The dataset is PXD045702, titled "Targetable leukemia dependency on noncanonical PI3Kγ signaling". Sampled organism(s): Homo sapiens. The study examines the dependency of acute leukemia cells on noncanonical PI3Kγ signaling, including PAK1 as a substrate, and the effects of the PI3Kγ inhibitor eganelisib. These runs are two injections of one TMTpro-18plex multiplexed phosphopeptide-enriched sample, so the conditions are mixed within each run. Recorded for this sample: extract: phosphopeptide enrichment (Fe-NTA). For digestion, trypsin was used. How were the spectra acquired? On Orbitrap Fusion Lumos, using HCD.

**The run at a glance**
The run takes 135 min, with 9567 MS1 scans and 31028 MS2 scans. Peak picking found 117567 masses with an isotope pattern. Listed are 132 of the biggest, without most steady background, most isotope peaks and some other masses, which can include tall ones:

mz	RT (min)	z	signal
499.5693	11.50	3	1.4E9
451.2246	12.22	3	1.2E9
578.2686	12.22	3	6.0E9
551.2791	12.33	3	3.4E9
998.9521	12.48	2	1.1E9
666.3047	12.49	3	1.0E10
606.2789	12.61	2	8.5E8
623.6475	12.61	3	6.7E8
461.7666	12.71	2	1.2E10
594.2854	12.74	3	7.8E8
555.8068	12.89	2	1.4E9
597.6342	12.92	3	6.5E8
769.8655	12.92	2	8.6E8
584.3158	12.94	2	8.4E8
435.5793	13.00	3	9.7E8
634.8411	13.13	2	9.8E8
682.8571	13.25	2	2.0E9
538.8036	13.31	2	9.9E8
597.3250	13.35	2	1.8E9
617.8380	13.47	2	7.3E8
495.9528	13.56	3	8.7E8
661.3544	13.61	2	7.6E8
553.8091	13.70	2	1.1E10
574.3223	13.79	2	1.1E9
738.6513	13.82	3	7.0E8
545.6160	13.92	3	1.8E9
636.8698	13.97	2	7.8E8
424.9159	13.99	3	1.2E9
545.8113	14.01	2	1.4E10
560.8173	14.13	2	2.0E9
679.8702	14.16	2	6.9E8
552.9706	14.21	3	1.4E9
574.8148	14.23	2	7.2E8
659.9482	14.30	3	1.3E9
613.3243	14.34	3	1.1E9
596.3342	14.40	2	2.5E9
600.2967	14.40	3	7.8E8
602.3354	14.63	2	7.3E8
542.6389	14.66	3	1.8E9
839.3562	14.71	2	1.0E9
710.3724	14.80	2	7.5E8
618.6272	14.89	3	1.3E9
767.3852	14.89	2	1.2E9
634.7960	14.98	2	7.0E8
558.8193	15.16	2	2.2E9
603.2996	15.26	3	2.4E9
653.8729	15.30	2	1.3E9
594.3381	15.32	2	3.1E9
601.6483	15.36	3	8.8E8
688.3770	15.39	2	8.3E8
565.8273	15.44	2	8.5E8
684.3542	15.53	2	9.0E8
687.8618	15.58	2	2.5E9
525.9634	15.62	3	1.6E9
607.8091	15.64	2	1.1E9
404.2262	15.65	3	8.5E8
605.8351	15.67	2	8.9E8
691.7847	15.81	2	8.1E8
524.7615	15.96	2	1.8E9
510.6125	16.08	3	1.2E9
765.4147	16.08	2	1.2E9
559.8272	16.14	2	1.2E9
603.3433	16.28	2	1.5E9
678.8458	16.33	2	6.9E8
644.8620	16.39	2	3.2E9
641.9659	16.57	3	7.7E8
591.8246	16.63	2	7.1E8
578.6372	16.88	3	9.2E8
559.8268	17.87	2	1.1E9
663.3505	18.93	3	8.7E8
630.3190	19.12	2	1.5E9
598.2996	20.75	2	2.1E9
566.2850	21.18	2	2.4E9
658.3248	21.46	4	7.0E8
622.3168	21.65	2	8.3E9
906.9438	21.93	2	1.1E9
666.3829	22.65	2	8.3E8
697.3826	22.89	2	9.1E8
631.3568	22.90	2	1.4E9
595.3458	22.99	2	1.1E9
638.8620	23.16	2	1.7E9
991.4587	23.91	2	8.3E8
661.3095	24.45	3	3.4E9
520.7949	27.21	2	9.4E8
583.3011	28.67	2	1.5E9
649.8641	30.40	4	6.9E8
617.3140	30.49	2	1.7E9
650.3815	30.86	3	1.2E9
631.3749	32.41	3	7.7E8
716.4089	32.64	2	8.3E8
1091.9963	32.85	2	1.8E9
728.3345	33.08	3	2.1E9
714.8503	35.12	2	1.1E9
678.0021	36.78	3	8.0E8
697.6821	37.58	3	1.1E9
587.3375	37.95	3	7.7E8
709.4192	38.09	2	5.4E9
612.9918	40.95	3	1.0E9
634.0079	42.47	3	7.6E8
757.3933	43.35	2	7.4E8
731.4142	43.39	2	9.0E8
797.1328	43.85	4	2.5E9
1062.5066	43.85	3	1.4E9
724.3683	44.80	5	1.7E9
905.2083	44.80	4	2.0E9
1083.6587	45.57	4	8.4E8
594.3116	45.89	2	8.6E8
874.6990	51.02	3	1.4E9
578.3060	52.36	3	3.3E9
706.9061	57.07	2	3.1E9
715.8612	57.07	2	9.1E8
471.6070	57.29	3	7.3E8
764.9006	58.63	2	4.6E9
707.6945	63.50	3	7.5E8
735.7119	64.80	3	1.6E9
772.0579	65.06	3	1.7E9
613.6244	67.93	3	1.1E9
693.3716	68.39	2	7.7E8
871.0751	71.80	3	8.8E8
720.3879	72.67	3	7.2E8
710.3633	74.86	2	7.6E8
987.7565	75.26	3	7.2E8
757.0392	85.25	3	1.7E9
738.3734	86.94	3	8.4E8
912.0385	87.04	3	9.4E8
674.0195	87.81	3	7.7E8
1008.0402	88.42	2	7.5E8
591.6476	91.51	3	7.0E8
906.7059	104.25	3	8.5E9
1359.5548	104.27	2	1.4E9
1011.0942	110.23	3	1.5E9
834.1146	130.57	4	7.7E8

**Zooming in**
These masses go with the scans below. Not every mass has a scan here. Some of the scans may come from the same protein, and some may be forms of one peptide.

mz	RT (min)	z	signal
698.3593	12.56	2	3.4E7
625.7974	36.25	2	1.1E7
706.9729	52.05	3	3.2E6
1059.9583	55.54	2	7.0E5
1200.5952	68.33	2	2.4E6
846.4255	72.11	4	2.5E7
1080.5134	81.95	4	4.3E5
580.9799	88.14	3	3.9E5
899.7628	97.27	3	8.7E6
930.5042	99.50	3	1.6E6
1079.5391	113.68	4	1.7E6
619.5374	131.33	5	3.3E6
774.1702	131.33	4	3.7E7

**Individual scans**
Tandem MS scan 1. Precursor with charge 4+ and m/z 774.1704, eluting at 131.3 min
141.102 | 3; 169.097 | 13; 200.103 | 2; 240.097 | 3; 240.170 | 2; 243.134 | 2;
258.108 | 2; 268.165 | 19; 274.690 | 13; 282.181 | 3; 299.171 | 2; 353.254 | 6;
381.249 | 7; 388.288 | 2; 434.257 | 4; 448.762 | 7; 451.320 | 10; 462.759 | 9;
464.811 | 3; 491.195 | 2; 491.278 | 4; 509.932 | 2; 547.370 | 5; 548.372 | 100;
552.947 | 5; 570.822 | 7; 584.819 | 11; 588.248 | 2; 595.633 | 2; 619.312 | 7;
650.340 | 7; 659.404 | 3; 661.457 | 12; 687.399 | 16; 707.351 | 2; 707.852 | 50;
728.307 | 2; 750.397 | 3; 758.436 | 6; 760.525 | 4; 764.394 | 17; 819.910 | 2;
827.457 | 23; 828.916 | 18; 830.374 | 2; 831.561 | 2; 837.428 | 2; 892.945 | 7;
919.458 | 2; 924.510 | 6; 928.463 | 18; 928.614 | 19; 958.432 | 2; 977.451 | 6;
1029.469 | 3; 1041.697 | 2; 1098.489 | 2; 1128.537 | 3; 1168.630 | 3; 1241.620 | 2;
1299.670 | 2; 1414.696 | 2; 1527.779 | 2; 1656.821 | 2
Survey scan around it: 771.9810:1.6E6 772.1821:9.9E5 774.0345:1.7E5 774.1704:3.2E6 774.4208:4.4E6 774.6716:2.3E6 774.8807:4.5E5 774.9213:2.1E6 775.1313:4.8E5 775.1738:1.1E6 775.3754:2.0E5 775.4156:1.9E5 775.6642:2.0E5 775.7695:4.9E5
Peak assignments: 548.372 is y2, 827.457 is b6-H3PO4, 268.165 is internal-PVA, 928.614 is y6, 687.399 is b4, 169.097 is internal-PA, 274.690 is y2++, 661.457 is y3, 451.320 is y1, 381.249 is internal-AVLP, 758.436 is b5, 924.510 is b7-H3PO4, 491.278 is b2, 434.257 is b1, 760.525 is y4, 282.181 is internal-LPA, 141.102 is internal-PA-CO, 659.404 is a4, 464.811 is y6++, 240.097 is internal-EQ-H2O, 258.108 is internal-EQ, 1414.696 is b11-H3PO4, 1299.670 is b10-H3PO4, 588.248 is internal-PPFMD, 200.103 is internal-QA, 299.171 is internal-QAV, 491.195 is internal-PFMD, 1527.779 is b12-H3PO4, 243.134 is internal-LE, 1656.821 is b13-H3PO4, 831.561 is y5, 1041.697 is y7
Likeliest peptide: [+304.2071]-EGPVAS[+79.9663]PPFMDLEQAVLPAVIPK[+304.2071] (confident, 99%)
From: Serine/threonine-protein kinase WNK1 (WNK1, Q9H4A3)

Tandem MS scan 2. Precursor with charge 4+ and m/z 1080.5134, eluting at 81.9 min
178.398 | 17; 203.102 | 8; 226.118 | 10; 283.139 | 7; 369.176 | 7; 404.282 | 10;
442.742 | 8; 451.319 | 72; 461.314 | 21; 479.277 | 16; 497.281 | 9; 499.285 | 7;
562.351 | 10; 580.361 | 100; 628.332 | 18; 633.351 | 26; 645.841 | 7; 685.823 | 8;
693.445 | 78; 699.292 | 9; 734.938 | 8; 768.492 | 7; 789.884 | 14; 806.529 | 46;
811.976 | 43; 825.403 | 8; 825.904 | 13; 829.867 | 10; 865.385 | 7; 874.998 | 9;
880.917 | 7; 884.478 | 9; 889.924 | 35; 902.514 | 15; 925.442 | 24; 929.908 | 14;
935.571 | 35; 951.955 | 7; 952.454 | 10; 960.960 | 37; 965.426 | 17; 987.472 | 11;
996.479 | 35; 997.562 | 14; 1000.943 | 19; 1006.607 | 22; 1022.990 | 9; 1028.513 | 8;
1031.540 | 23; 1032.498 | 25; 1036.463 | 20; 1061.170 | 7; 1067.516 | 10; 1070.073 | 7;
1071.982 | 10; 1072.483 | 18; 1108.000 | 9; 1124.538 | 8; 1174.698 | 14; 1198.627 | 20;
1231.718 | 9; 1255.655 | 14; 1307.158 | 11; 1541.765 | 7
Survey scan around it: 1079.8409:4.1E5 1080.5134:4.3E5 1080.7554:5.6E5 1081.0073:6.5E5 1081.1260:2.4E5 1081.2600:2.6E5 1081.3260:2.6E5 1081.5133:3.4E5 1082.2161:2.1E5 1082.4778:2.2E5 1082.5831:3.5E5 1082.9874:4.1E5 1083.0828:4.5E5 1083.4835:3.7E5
Peak assignments: 580.361 is y2, 693.445 is y3, 451.319 is y1, 806.529 is y4, 935.571 is y5, 996.479 is y17++, 1006.607 is y6, 461.314 is b1, 1036.463 is b16++, 1000.943 is b15++, 1072.483 is b17++ 13C, 965.426 is b14++, 902.514 is b5-H3PO4, 929.908 is b13++, 1174.698 is y8, 987.472 is b16-H3PO4++, 562.351 is y2-H2O, 829.867 is b11++, 952.454 is b15-H3PO4++ 13C, 226.118 is internal-PQ, 1071.982 is b17++, 1022.990 is b17-H3PO4++, 1231.718 is y9, 685.823 is b9++, 1124.538 is y20++, 951.955 is b15-H3PO4++, 865.385 is b12++, 880.917 is b13-H3PO4++, 369.176 is internal-PAAE
Likeliest peptide: [+304.2071]-RPQFS[+79.9663]PTGDC[+57.0215]QAEAAAAANGTGGEEDDGPAAELLEK[+304.2071] (fairly confident, 85%) or [+304.2071]-RPQFSPT[+79.9663]GDC[+57.0215]QAEAAAAANGTGGEEDDGPAAELLEK[+304.2071] (doubtful, 5%)
From: HEAT repeat-containing protein 3 (HEATR3, Q7Z4Q2)

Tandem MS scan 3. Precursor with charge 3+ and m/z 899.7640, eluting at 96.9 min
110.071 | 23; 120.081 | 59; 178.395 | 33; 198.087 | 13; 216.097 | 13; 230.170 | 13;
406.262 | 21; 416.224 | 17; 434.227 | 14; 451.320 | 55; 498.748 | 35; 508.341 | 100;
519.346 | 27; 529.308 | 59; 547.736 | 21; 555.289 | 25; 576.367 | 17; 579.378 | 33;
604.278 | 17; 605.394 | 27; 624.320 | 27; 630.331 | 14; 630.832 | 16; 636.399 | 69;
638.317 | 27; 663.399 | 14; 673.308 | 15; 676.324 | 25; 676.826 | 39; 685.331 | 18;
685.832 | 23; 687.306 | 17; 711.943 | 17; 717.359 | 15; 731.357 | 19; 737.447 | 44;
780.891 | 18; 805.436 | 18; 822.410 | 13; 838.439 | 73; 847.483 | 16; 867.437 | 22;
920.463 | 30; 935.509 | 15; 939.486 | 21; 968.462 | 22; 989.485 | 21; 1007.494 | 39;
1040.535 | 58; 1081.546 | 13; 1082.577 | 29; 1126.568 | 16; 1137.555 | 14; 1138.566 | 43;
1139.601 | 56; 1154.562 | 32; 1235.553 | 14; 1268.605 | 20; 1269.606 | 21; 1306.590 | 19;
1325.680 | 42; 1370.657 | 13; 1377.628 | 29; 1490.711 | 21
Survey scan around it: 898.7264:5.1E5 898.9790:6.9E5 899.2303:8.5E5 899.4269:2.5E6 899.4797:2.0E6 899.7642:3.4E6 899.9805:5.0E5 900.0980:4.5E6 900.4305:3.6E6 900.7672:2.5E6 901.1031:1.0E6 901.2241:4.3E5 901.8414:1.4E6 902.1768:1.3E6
Peak assignments: 498.748 is b6-H3PO4++, 1377.628 is y12, 555.289 is b7-H3PO4++, 110.071 is imm H, 867.437 is b5-H3PO4, 1490.711 is y13, 547.736 is b6++, 1306.590 is y11, 604.278 is b7++, 1235.553 is y10, 434.227 is b5-H3PO4++
Likeliest peptide: [+304.2071]-S[+79.9663]MPHQEILAADEVLQESEMR (leaning, 65%)
From: Zinc finger protein 148 (ZNF148, Q9UQR1), if the peptide is right

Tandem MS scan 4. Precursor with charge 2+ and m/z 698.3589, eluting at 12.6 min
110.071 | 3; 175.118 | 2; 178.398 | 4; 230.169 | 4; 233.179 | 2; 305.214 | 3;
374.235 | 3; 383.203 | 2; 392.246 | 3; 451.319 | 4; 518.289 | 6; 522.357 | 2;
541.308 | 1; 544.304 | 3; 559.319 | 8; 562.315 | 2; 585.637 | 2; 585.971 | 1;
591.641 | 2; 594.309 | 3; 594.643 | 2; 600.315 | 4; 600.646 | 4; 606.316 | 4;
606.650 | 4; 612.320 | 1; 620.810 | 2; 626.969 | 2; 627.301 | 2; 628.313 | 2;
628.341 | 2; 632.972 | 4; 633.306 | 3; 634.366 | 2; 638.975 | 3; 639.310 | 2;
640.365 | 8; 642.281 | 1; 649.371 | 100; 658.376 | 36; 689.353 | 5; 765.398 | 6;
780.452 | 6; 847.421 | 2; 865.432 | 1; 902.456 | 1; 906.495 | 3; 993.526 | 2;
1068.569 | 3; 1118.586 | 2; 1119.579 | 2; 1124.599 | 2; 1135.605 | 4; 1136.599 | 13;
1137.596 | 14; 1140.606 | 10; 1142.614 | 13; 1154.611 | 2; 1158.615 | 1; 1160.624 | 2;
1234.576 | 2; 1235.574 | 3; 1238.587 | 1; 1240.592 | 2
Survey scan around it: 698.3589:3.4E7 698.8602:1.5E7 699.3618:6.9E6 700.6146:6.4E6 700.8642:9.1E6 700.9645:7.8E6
Peak assignments: 649.371 is precursor-H3PO4++, 780.452 is y6, 518.289 is b3-H3PO4, 689.353 is precursor-H2O++, 451.319 is y1, 305.214 is cleaved tag, 392.246 is b1, 906.495 is y8-H3PO4, 847.421 is b8-H3PO4, 522.357 is y2
Likeliest peptide: [+304.2071]-SGS[+79.9663]GGGSAK[+304.2071] (fairly confident, 90%) or [+304.2071]-S[+79.9663]GSGGGSAK[+304.2071] (doubtful, 5%)
From: Serine/threonine-protein kinase WNK1 (WNK1, Q9H4A3)

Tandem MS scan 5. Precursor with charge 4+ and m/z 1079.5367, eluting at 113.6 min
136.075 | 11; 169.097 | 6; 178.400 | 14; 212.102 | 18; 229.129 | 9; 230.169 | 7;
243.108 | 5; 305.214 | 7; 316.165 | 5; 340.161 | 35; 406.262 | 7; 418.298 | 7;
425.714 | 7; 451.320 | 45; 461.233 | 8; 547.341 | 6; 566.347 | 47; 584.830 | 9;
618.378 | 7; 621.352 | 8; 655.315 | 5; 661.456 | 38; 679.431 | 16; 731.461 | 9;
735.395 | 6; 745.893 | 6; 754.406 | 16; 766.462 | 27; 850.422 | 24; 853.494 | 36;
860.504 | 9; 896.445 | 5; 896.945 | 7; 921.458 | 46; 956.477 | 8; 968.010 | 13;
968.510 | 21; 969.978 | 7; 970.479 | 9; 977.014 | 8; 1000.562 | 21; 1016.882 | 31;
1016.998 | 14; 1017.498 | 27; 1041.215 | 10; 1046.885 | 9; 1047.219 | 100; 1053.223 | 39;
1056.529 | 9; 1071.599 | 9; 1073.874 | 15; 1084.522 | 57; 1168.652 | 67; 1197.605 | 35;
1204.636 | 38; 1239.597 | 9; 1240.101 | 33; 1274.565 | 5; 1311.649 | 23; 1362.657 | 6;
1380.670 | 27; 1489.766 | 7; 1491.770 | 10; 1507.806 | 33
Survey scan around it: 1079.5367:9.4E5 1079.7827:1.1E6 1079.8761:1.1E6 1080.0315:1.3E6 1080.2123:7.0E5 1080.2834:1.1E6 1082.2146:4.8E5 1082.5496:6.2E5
Peak assignments: 1168.652 is y8, 1084.522 is b7, 566.347 is y2, 921.458 is b6, 451.320 is y1, 853.494 is y5, 340.161 is internal-PNQ, 1197.605 is b8, 1507.806 is y11, 766.462 is y4, 1380.670 is b10-H3PO4, 850.422 is b5, 1311.649 is b9, 1000.562 is y6, 212.102 is internal-PN, 679.431 is y3, 754.406 is y11++, 136.075 is imm Y, 1056.529 is a7, 1071.599 is y7, 584.830 is y8++, 621.352 is b3, 406.262 is b1, 305.214 is cleaved tag, 745.893 is y11-NH3++, 735.395 is b4, 169.097 is internal-PA, 316.165 is internal-PAF, 655.315 is internal-PNQPAF, 243.108 is internal-QN
Likeliest peptide: [+304.2071]-TSQNDAYLNS[+79.9663]PSLNFVTDNQTLPNQPAFSSIDK[+304.2071] (fairly confident, 90%) or [+304.2071]-TSQNDAYLNSPS[+79.9663]LNFVTDNQTLPNQPAFSSIDK[+304.2071] (doubtful, 10%)
From: Zinc finger protein 148 (ZNF148, Q9UQR1)

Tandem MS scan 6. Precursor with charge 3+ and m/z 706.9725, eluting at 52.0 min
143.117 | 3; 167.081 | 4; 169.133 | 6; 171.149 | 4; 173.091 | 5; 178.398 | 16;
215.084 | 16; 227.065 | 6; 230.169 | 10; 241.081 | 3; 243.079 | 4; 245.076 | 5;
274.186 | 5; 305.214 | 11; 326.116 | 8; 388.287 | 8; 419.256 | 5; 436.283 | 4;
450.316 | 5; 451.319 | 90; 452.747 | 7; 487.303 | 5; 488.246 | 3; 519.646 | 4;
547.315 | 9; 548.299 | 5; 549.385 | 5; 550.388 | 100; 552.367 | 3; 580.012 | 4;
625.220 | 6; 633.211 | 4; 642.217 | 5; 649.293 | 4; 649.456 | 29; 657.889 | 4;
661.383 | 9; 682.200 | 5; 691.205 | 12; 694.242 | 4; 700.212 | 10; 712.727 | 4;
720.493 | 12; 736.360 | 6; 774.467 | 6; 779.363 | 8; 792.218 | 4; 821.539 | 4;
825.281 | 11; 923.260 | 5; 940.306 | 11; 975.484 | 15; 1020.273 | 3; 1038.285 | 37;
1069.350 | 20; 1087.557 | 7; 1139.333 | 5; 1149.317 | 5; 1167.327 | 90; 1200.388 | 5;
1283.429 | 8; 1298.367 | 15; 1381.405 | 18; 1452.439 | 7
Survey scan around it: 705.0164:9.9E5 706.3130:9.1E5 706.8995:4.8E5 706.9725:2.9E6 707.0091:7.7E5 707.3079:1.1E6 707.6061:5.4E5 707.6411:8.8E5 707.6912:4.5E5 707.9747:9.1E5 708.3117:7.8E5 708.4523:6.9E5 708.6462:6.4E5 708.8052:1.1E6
Peak assignments: 550.388 is y2, 1167.327 is b9, 451.319 is y1, 1038.285 is b8, 649.456 is y3, 1069.350 is b9-H3PO4, 1381.405 is b11-H2O, 1298.367 is b10, 720.493 is y4, 691.205 is b11-H2O++, 305.214 is cleaved tag, 940.306 is b8-H3PO4, 825.281 is b7-H3PO4, 700.212 is b11++, 1452.439 is b12-H2O, 625.220 is b5, 227.065 is b2-H2O, 923.260 is b7, 1139.333 is a9, 1200.388 is b10-H3PO4, 1149.317 is b9-H2O, 245.076 is b2, 173.091 is internal-TA, 519.646 is b8++, 694.242 is b6-H3PO4, 792.218 is b6, 821.539 is y5, 1020.273 is b8-H2O
Likeliest peptide: [+42.0106]-SDQDHS[+79.9663]MDEMTAVVK[+304.2071] (fairly confident, 95%)
From: Transcription factor Sp1 (SP1, P08047)

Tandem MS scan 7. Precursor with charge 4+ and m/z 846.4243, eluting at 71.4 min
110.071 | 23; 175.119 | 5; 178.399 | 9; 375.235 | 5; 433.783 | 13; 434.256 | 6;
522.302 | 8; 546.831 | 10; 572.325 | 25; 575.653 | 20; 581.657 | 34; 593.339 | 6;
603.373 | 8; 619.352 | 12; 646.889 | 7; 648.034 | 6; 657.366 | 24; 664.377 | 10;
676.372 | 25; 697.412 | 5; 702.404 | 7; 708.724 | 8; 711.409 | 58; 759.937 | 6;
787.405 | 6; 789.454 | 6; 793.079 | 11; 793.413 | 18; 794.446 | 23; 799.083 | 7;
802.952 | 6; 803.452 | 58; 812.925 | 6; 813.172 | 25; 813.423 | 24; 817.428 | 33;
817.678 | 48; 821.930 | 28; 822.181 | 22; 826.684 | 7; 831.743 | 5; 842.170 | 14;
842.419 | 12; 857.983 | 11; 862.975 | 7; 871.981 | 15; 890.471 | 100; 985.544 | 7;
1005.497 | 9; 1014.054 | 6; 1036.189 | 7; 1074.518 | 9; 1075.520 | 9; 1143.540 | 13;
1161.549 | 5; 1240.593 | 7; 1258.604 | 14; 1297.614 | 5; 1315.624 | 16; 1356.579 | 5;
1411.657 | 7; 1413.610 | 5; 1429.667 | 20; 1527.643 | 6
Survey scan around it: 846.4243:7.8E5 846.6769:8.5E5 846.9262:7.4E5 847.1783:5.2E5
Peak assignments: 890.471 is y8, 711.409 is b7++, 803.452 is b9++, 581.657 is b10+++, 821.930 is precursor-H3PO4++++, 676.372 is b13+++, 657.366 is b12+++, 110.071 is imm H, 794.446 is b9-H2O++, 822.181 is precursor-H3PO4++++ 13C, 1429.667 is y14-H3PO4, 793.413 is y7, 1315.624 is y13-H3PO4, 871.981 is b10++, 842.170 is precursor-NH3++++, 1258.604 is y12-H3PO4, 433.783 is b2++, 619.352 is b11+++, 842.419 is precursor-NH3++++ 13C, 664.377 is y6, 546.831 is b4++, 1075.520 is y10-H3PO4 13C, 1005.497 is y9, 1074.518 is y10-H3PO4, 603.373 is b5++, 522.302 is y4, 708.724 is b14+++, 646.889 is b6++, 985.544 is b12++, 862.975 is b10-H2O++, 702.404 is b7-H2O++, 759.937 is b8++, 1014.054 is b13++, 593.339 is y5, 1527.643 is y14, 434.256 is b1, 1161.549 is y11-H3PO4, 1413.610 is y13, 175.119 is y1, 831.743 is b17+++, 1356.579 is y12, 375.235 is y3
Likeliest peptide: [+304.2071]-EK[+304.2071]PELSEPSHLNGPSS[+79.9663]DPEAAFLSR (fairly confident, 85%) or [+304.2071]-EK[+304.2071]PELSEPSHLNGPS[+79.9663]SDPEAAFLSR (doubtful, 10%)
From: Serine/threonine-protein kinase WNK1 (WNK1, Q9H4A3)

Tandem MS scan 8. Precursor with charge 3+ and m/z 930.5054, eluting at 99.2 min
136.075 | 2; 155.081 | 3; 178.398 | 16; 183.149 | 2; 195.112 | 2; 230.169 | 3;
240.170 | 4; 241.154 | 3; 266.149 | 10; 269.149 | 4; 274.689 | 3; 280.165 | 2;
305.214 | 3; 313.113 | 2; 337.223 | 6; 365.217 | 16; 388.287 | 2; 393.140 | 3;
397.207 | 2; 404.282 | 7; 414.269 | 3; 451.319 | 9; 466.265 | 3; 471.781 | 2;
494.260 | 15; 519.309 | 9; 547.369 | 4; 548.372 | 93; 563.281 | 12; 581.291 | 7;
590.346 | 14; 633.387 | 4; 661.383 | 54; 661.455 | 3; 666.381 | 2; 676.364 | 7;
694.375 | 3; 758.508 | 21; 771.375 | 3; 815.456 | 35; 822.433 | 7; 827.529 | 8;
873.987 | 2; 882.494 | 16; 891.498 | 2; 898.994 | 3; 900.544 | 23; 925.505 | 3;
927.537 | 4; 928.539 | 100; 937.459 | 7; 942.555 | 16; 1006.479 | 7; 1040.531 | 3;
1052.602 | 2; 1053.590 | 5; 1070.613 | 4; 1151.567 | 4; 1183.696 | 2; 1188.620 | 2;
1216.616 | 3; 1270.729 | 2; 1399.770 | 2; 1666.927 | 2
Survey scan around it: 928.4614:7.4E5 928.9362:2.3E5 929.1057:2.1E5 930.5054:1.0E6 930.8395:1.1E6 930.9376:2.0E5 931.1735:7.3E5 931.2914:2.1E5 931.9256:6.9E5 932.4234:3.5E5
Peak assignments: 928.539 is b7, 548.372 is y2, 661.383 is b4, 815.456 is b6, 900.544 is a7, 758.508 is y4, 882.494 is y14-H3PO4++, 942.555 is y6-H3PO4, 365.217 is internal-PGIP, 494.260 is internal-PPAVE, 590.346 is b3, 266.149 is internal-PPA, 519.309 is b2, 451.319 is y1, 827.529 is y5-H3PO4, 581.291 is internal-PPAVES, 404.282 is b1, 633.387 is a4, 1070.613 is y7-H3PO4, 1151.567 is y7-NH3, 305.214 is cleaved tag, 661.455 is y3, 1040.531 is y6, 925.505 is y5, 414.269 is y5-H3PO4++, 274.689 is y2++, 155.081 is internal-PG, 195.112 is internal-PP, 1270.729 is y9-H3PO4, 1399.770 is y10-H3PO4, 1183.696 is y8-H3PO4, 471.781 is y6-H3PO4++, 1666.927 is y13-H3PO4, 397.207 is internal-PAVE
Likeliest peptide: [+304.2071]-VDAAPGIPPAVESIQDS[+79.9663]PLPK[+304.2071] (confident, 99%)
From: Tubulin-specific chaperone C (TBCC, Q15814)

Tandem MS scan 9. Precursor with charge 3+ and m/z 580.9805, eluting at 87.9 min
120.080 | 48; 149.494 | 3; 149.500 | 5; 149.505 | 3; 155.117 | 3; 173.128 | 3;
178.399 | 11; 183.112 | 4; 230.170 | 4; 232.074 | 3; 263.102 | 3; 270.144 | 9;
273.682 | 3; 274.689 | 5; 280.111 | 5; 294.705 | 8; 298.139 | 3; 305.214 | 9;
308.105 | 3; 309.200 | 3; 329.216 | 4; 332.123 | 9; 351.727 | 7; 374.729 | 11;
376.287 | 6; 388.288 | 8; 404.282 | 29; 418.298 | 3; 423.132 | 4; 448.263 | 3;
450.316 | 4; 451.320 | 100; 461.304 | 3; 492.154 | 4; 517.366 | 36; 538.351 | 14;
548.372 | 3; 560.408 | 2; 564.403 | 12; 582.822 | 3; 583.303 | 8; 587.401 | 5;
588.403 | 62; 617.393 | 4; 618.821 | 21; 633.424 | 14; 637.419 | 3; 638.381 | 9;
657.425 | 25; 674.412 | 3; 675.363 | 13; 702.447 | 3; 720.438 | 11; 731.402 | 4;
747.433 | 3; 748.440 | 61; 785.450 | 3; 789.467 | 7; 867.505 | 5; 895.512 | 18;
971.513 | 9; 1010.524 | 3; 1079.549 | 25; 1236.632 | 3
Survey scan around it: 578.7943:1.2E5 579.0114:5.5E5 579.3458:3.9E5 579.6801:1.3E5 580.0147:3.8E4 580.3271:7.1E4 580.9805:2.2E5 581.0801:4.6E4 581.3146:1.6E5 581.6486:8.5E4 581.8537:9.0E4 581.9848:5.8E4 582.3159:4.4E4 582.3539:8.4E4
Peak assignments: 451.320 is y1, 588.403 is b3, 748.440 is b4, 120.080 is imm F, 517.366 is b2, 404.282 is b1, 1079.549 is b7-H3PO4, 633.424 is y3-H3PO4, 564.403 is y2, 374.729 is y4-H3PO4++, 720.438 is a4, 305.214 is cleaved tag, 376.287 is a1, 280.111 is internal-C[+57.0215]F-CO, 423.132 is internal-C[+57.0215]FD, 731.402 is y3, 263.102 is internal-FD, 232.074 is internal-AC[+57.0215], 1010.524 is b6, 448.263 is y5-H3PO4++, 308.105 is internal-C[+57.0215]F, 560.408 is a3
Likeliest peptide: [+304.2071]-VIAC[+57.0215]FDS[+79.9663]LK[+304.2071] (confident, 99%)
From: Muscleblind-like protein 1 (MBNL1, Q9NR56) (or a close relative)

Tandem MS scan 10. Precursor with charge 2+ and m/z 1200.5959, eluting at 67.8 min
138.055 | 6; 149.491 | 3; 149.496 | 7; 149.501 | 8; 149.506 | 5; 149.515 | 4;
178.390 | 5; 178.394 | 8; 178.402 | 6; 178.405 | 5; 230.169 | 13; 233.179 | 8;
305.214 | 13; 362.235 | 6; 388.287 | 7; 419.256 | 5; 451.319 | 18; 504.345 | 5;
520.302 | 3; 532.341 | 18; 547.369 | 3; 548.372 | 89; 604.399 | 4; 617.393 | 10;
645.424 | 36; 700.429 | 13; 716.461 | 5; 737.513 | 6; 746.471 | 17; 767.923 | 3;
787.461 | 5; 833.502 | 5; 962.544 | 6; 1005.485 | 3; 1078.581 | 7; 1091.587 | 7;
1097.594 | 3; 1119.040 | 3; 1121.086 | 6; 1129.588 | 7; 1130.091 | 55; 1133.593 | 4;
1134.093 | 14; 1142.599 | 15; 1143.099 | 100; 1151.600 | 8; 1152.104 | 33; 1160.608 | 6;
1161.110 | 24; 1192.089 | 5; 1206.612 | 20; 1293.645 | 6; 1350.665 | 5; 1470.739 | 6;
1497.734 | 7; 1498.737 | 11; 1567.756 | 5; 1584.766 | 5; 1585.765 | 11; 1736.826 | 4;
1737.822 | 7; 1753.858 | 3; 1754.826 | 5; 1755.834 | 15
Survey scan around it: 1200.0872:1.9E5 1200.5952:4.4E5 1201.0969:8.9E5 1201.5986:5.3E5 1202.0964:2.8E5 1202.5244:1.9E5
Peak assignments: 548.372 is y2, 645.424 is b4, 1206.612 is b9, 532.341 is b3, 451.319 is y1, 746.471 is b5, 305.214 is cleaved tag, 1498.737 is b12 13C, 617.393 is y3-H3PO4, 1151.600 is precursor-H3PO4++, 1091.587 is b8, 1497.734 is b12, 962.544 is b7, 1293.645 is b10, 362.235 is b1, 1584.766 is b13, 1350.665 is b11, 504.345 is a3, 419.256 is b2, 1754.826 is b15-H3PO4, 833.502 is b6, 1192.089 is precursor-NH3++
Likeliest peptide: [+304.2071]-GGLLTSEEDSGFSTS[+79.9663]PK[+304.2071] (confident, 98%)
From: Zinc finger protein 148 (ZNF148, Q9UQR1)

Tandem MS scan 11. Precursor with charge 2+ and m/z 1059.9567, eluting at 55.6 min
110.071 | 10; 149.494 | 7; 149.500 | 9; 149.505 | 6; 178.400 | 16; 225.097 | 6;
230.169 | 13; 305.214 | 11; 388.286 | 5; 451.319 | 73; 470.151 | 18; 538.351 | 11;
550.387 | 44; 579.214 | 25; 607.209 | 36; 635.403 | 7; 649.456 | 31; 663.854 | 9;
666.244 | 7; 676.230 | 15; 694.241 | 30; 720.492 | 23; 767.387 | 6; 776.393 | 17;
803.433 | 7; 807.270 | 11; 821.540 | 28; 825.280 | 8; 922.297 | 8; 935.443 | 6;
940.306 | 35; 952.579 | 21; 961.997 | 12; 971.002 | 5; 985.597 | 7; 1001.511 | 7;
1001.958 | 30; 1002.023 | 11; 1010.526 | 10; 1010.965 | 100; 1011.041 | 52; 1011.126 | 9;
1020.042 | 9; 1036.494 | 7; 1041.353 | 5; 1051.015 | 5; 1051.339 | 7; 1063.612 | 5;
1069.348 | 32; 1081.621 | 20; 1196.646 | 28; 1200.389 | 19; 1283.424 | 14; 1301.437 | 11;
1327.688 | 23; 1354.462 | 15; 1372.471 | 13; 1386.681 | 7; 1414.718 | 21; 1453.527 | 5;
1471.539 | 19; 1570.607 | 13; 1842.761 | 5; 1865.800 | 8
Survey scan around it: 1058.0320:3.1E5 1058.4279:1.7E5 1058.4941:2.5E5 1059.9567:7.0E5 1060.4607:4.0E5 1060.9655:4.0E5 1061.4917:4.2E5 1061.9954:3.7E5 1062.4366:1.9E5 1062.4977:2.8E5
The same neutral mass as scan 6, in a different charge state, but 4 min later. A modification may sit on another residue here, which would move the fragments between the two sites. The peaks in common include scan 6's y1, y2, y3, y4 and y5.
Peak assignments: 1010.965 is precursor-H3PO4++, 451.319 is y1, 550.387 is y2, 607.209 is b5-H3PO4, 940.306 is b8-H3PO4, 1069.348 is b9-H3PO4, 649.456 is y3, 694.241 is b6-H3PO4, 821.540 is y5, 1196.646 is y8, 1327.688 is y9, 720.492 is y4, 1414.718 is y10, 952.579 is y6, 1081.621 is y7, 1471.539 is b13-H3PO4, 1200.389 is b10-H3PO4, 470.151 is b4-H3PO4, 776.393 is y11++, 1570.607 is b14-H3PO4, 1372.471 is b12-H3PO4, 305.214 is cleaved tag, 1301.437 is b11-H3PO4, 110.071 is imm H, 825.280 is b7-H3PO4, 225.097 is internal-HS, 767.387 is y11-H2O++, 1063.612 is y7-H2O
Likeliest peptide: [+42.0106]-S[+79.9663]DQDHSMDEMTAVVK[+304.2071] (confident, 99%)
From: Transcription factor Sp1 (SP1, P08047)

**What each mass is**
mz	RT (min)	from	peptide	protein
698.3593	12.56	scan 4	[+304.2071]-SGS[+79.9663]GGGSAK[+304.2071] (site uncertain)	WNK1
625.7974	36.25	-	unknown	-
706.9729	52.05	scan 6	[+42.0106]-SDQDHS[+79.9663]MDEMTAVVK[+304.2071]	SP1
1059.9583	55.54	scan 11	[+42.0106]-S[+79.9663]DQDHSMDEMTAVVK[+304.2071]	SP1
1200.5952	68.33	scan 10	[+304.2071]-GGLLTSEEDSGFSTS[+79.9663]PK[+304.2071]	ZNF148
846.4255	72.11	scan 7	[+304.2071]-EK[+304.2071]PELSEPSHLNGPSS[+79.9663]DPEAAFLSR (site uncertain)	WNK1
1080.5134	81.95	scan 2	[+304.2071]-RPQFS[+79.9663]PTGDC[+57.0215]QAEAAAAANGTGGEEDDGPAAELLEK[+304.2071] (site uncertain)	HEATR3
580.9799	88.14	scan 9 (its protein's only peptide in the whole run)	[+304.2071]-VIAC[+57.0215]FDS[+79.9663]LK[+304.2071]	MBNL1 (or a close relative) (rests on one peptide)
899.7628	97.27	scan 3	[+304.2071]-S[+79.9663]MPHQEILAADEVLQESEMR (uncertain)	ZNF148, if the peptide is right
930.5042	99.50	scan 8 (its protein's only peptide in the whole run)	[+304.2071]-VDAAPGIPPAVESIQDS[+79.9663]PLPK[+304.2071]	TBCC (rests on one peptide)
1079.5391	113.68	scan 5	[+304.2071]-TSQNDAYLNS[+79.9663]PSLNFVTDNQTLPNQPAFSSIDK[+304.2071] (site uncertain)	ZNF148
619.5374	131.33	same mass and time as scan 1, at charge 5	[+304.2071]-EGPVAS[+79.9663]PPFMDLEQAVLPAVIPK[+304.2071]	WNK1
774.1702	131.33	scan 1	[+304.2071]-EGPVAS[+79.9663]PPFMDLEQAVLPAVIPK[+304.2071]	WNK1

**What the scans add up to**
- Scans 1, 4 and 7: 3 peptides of Serine/threonine-protein kinase WNK1 (WNK1, Q9H4A3). These scans cover residues 183-191, 1973-1995 and 1997-2021 of its 2382 residues.
- Scans 5 and 10: 2 peptides of Zinc finger protein 148 (ZNF148, Q9UQR1). These scans cover residues 292-308 and 616-648 of its 794 residues. Scan 3 may belong here too.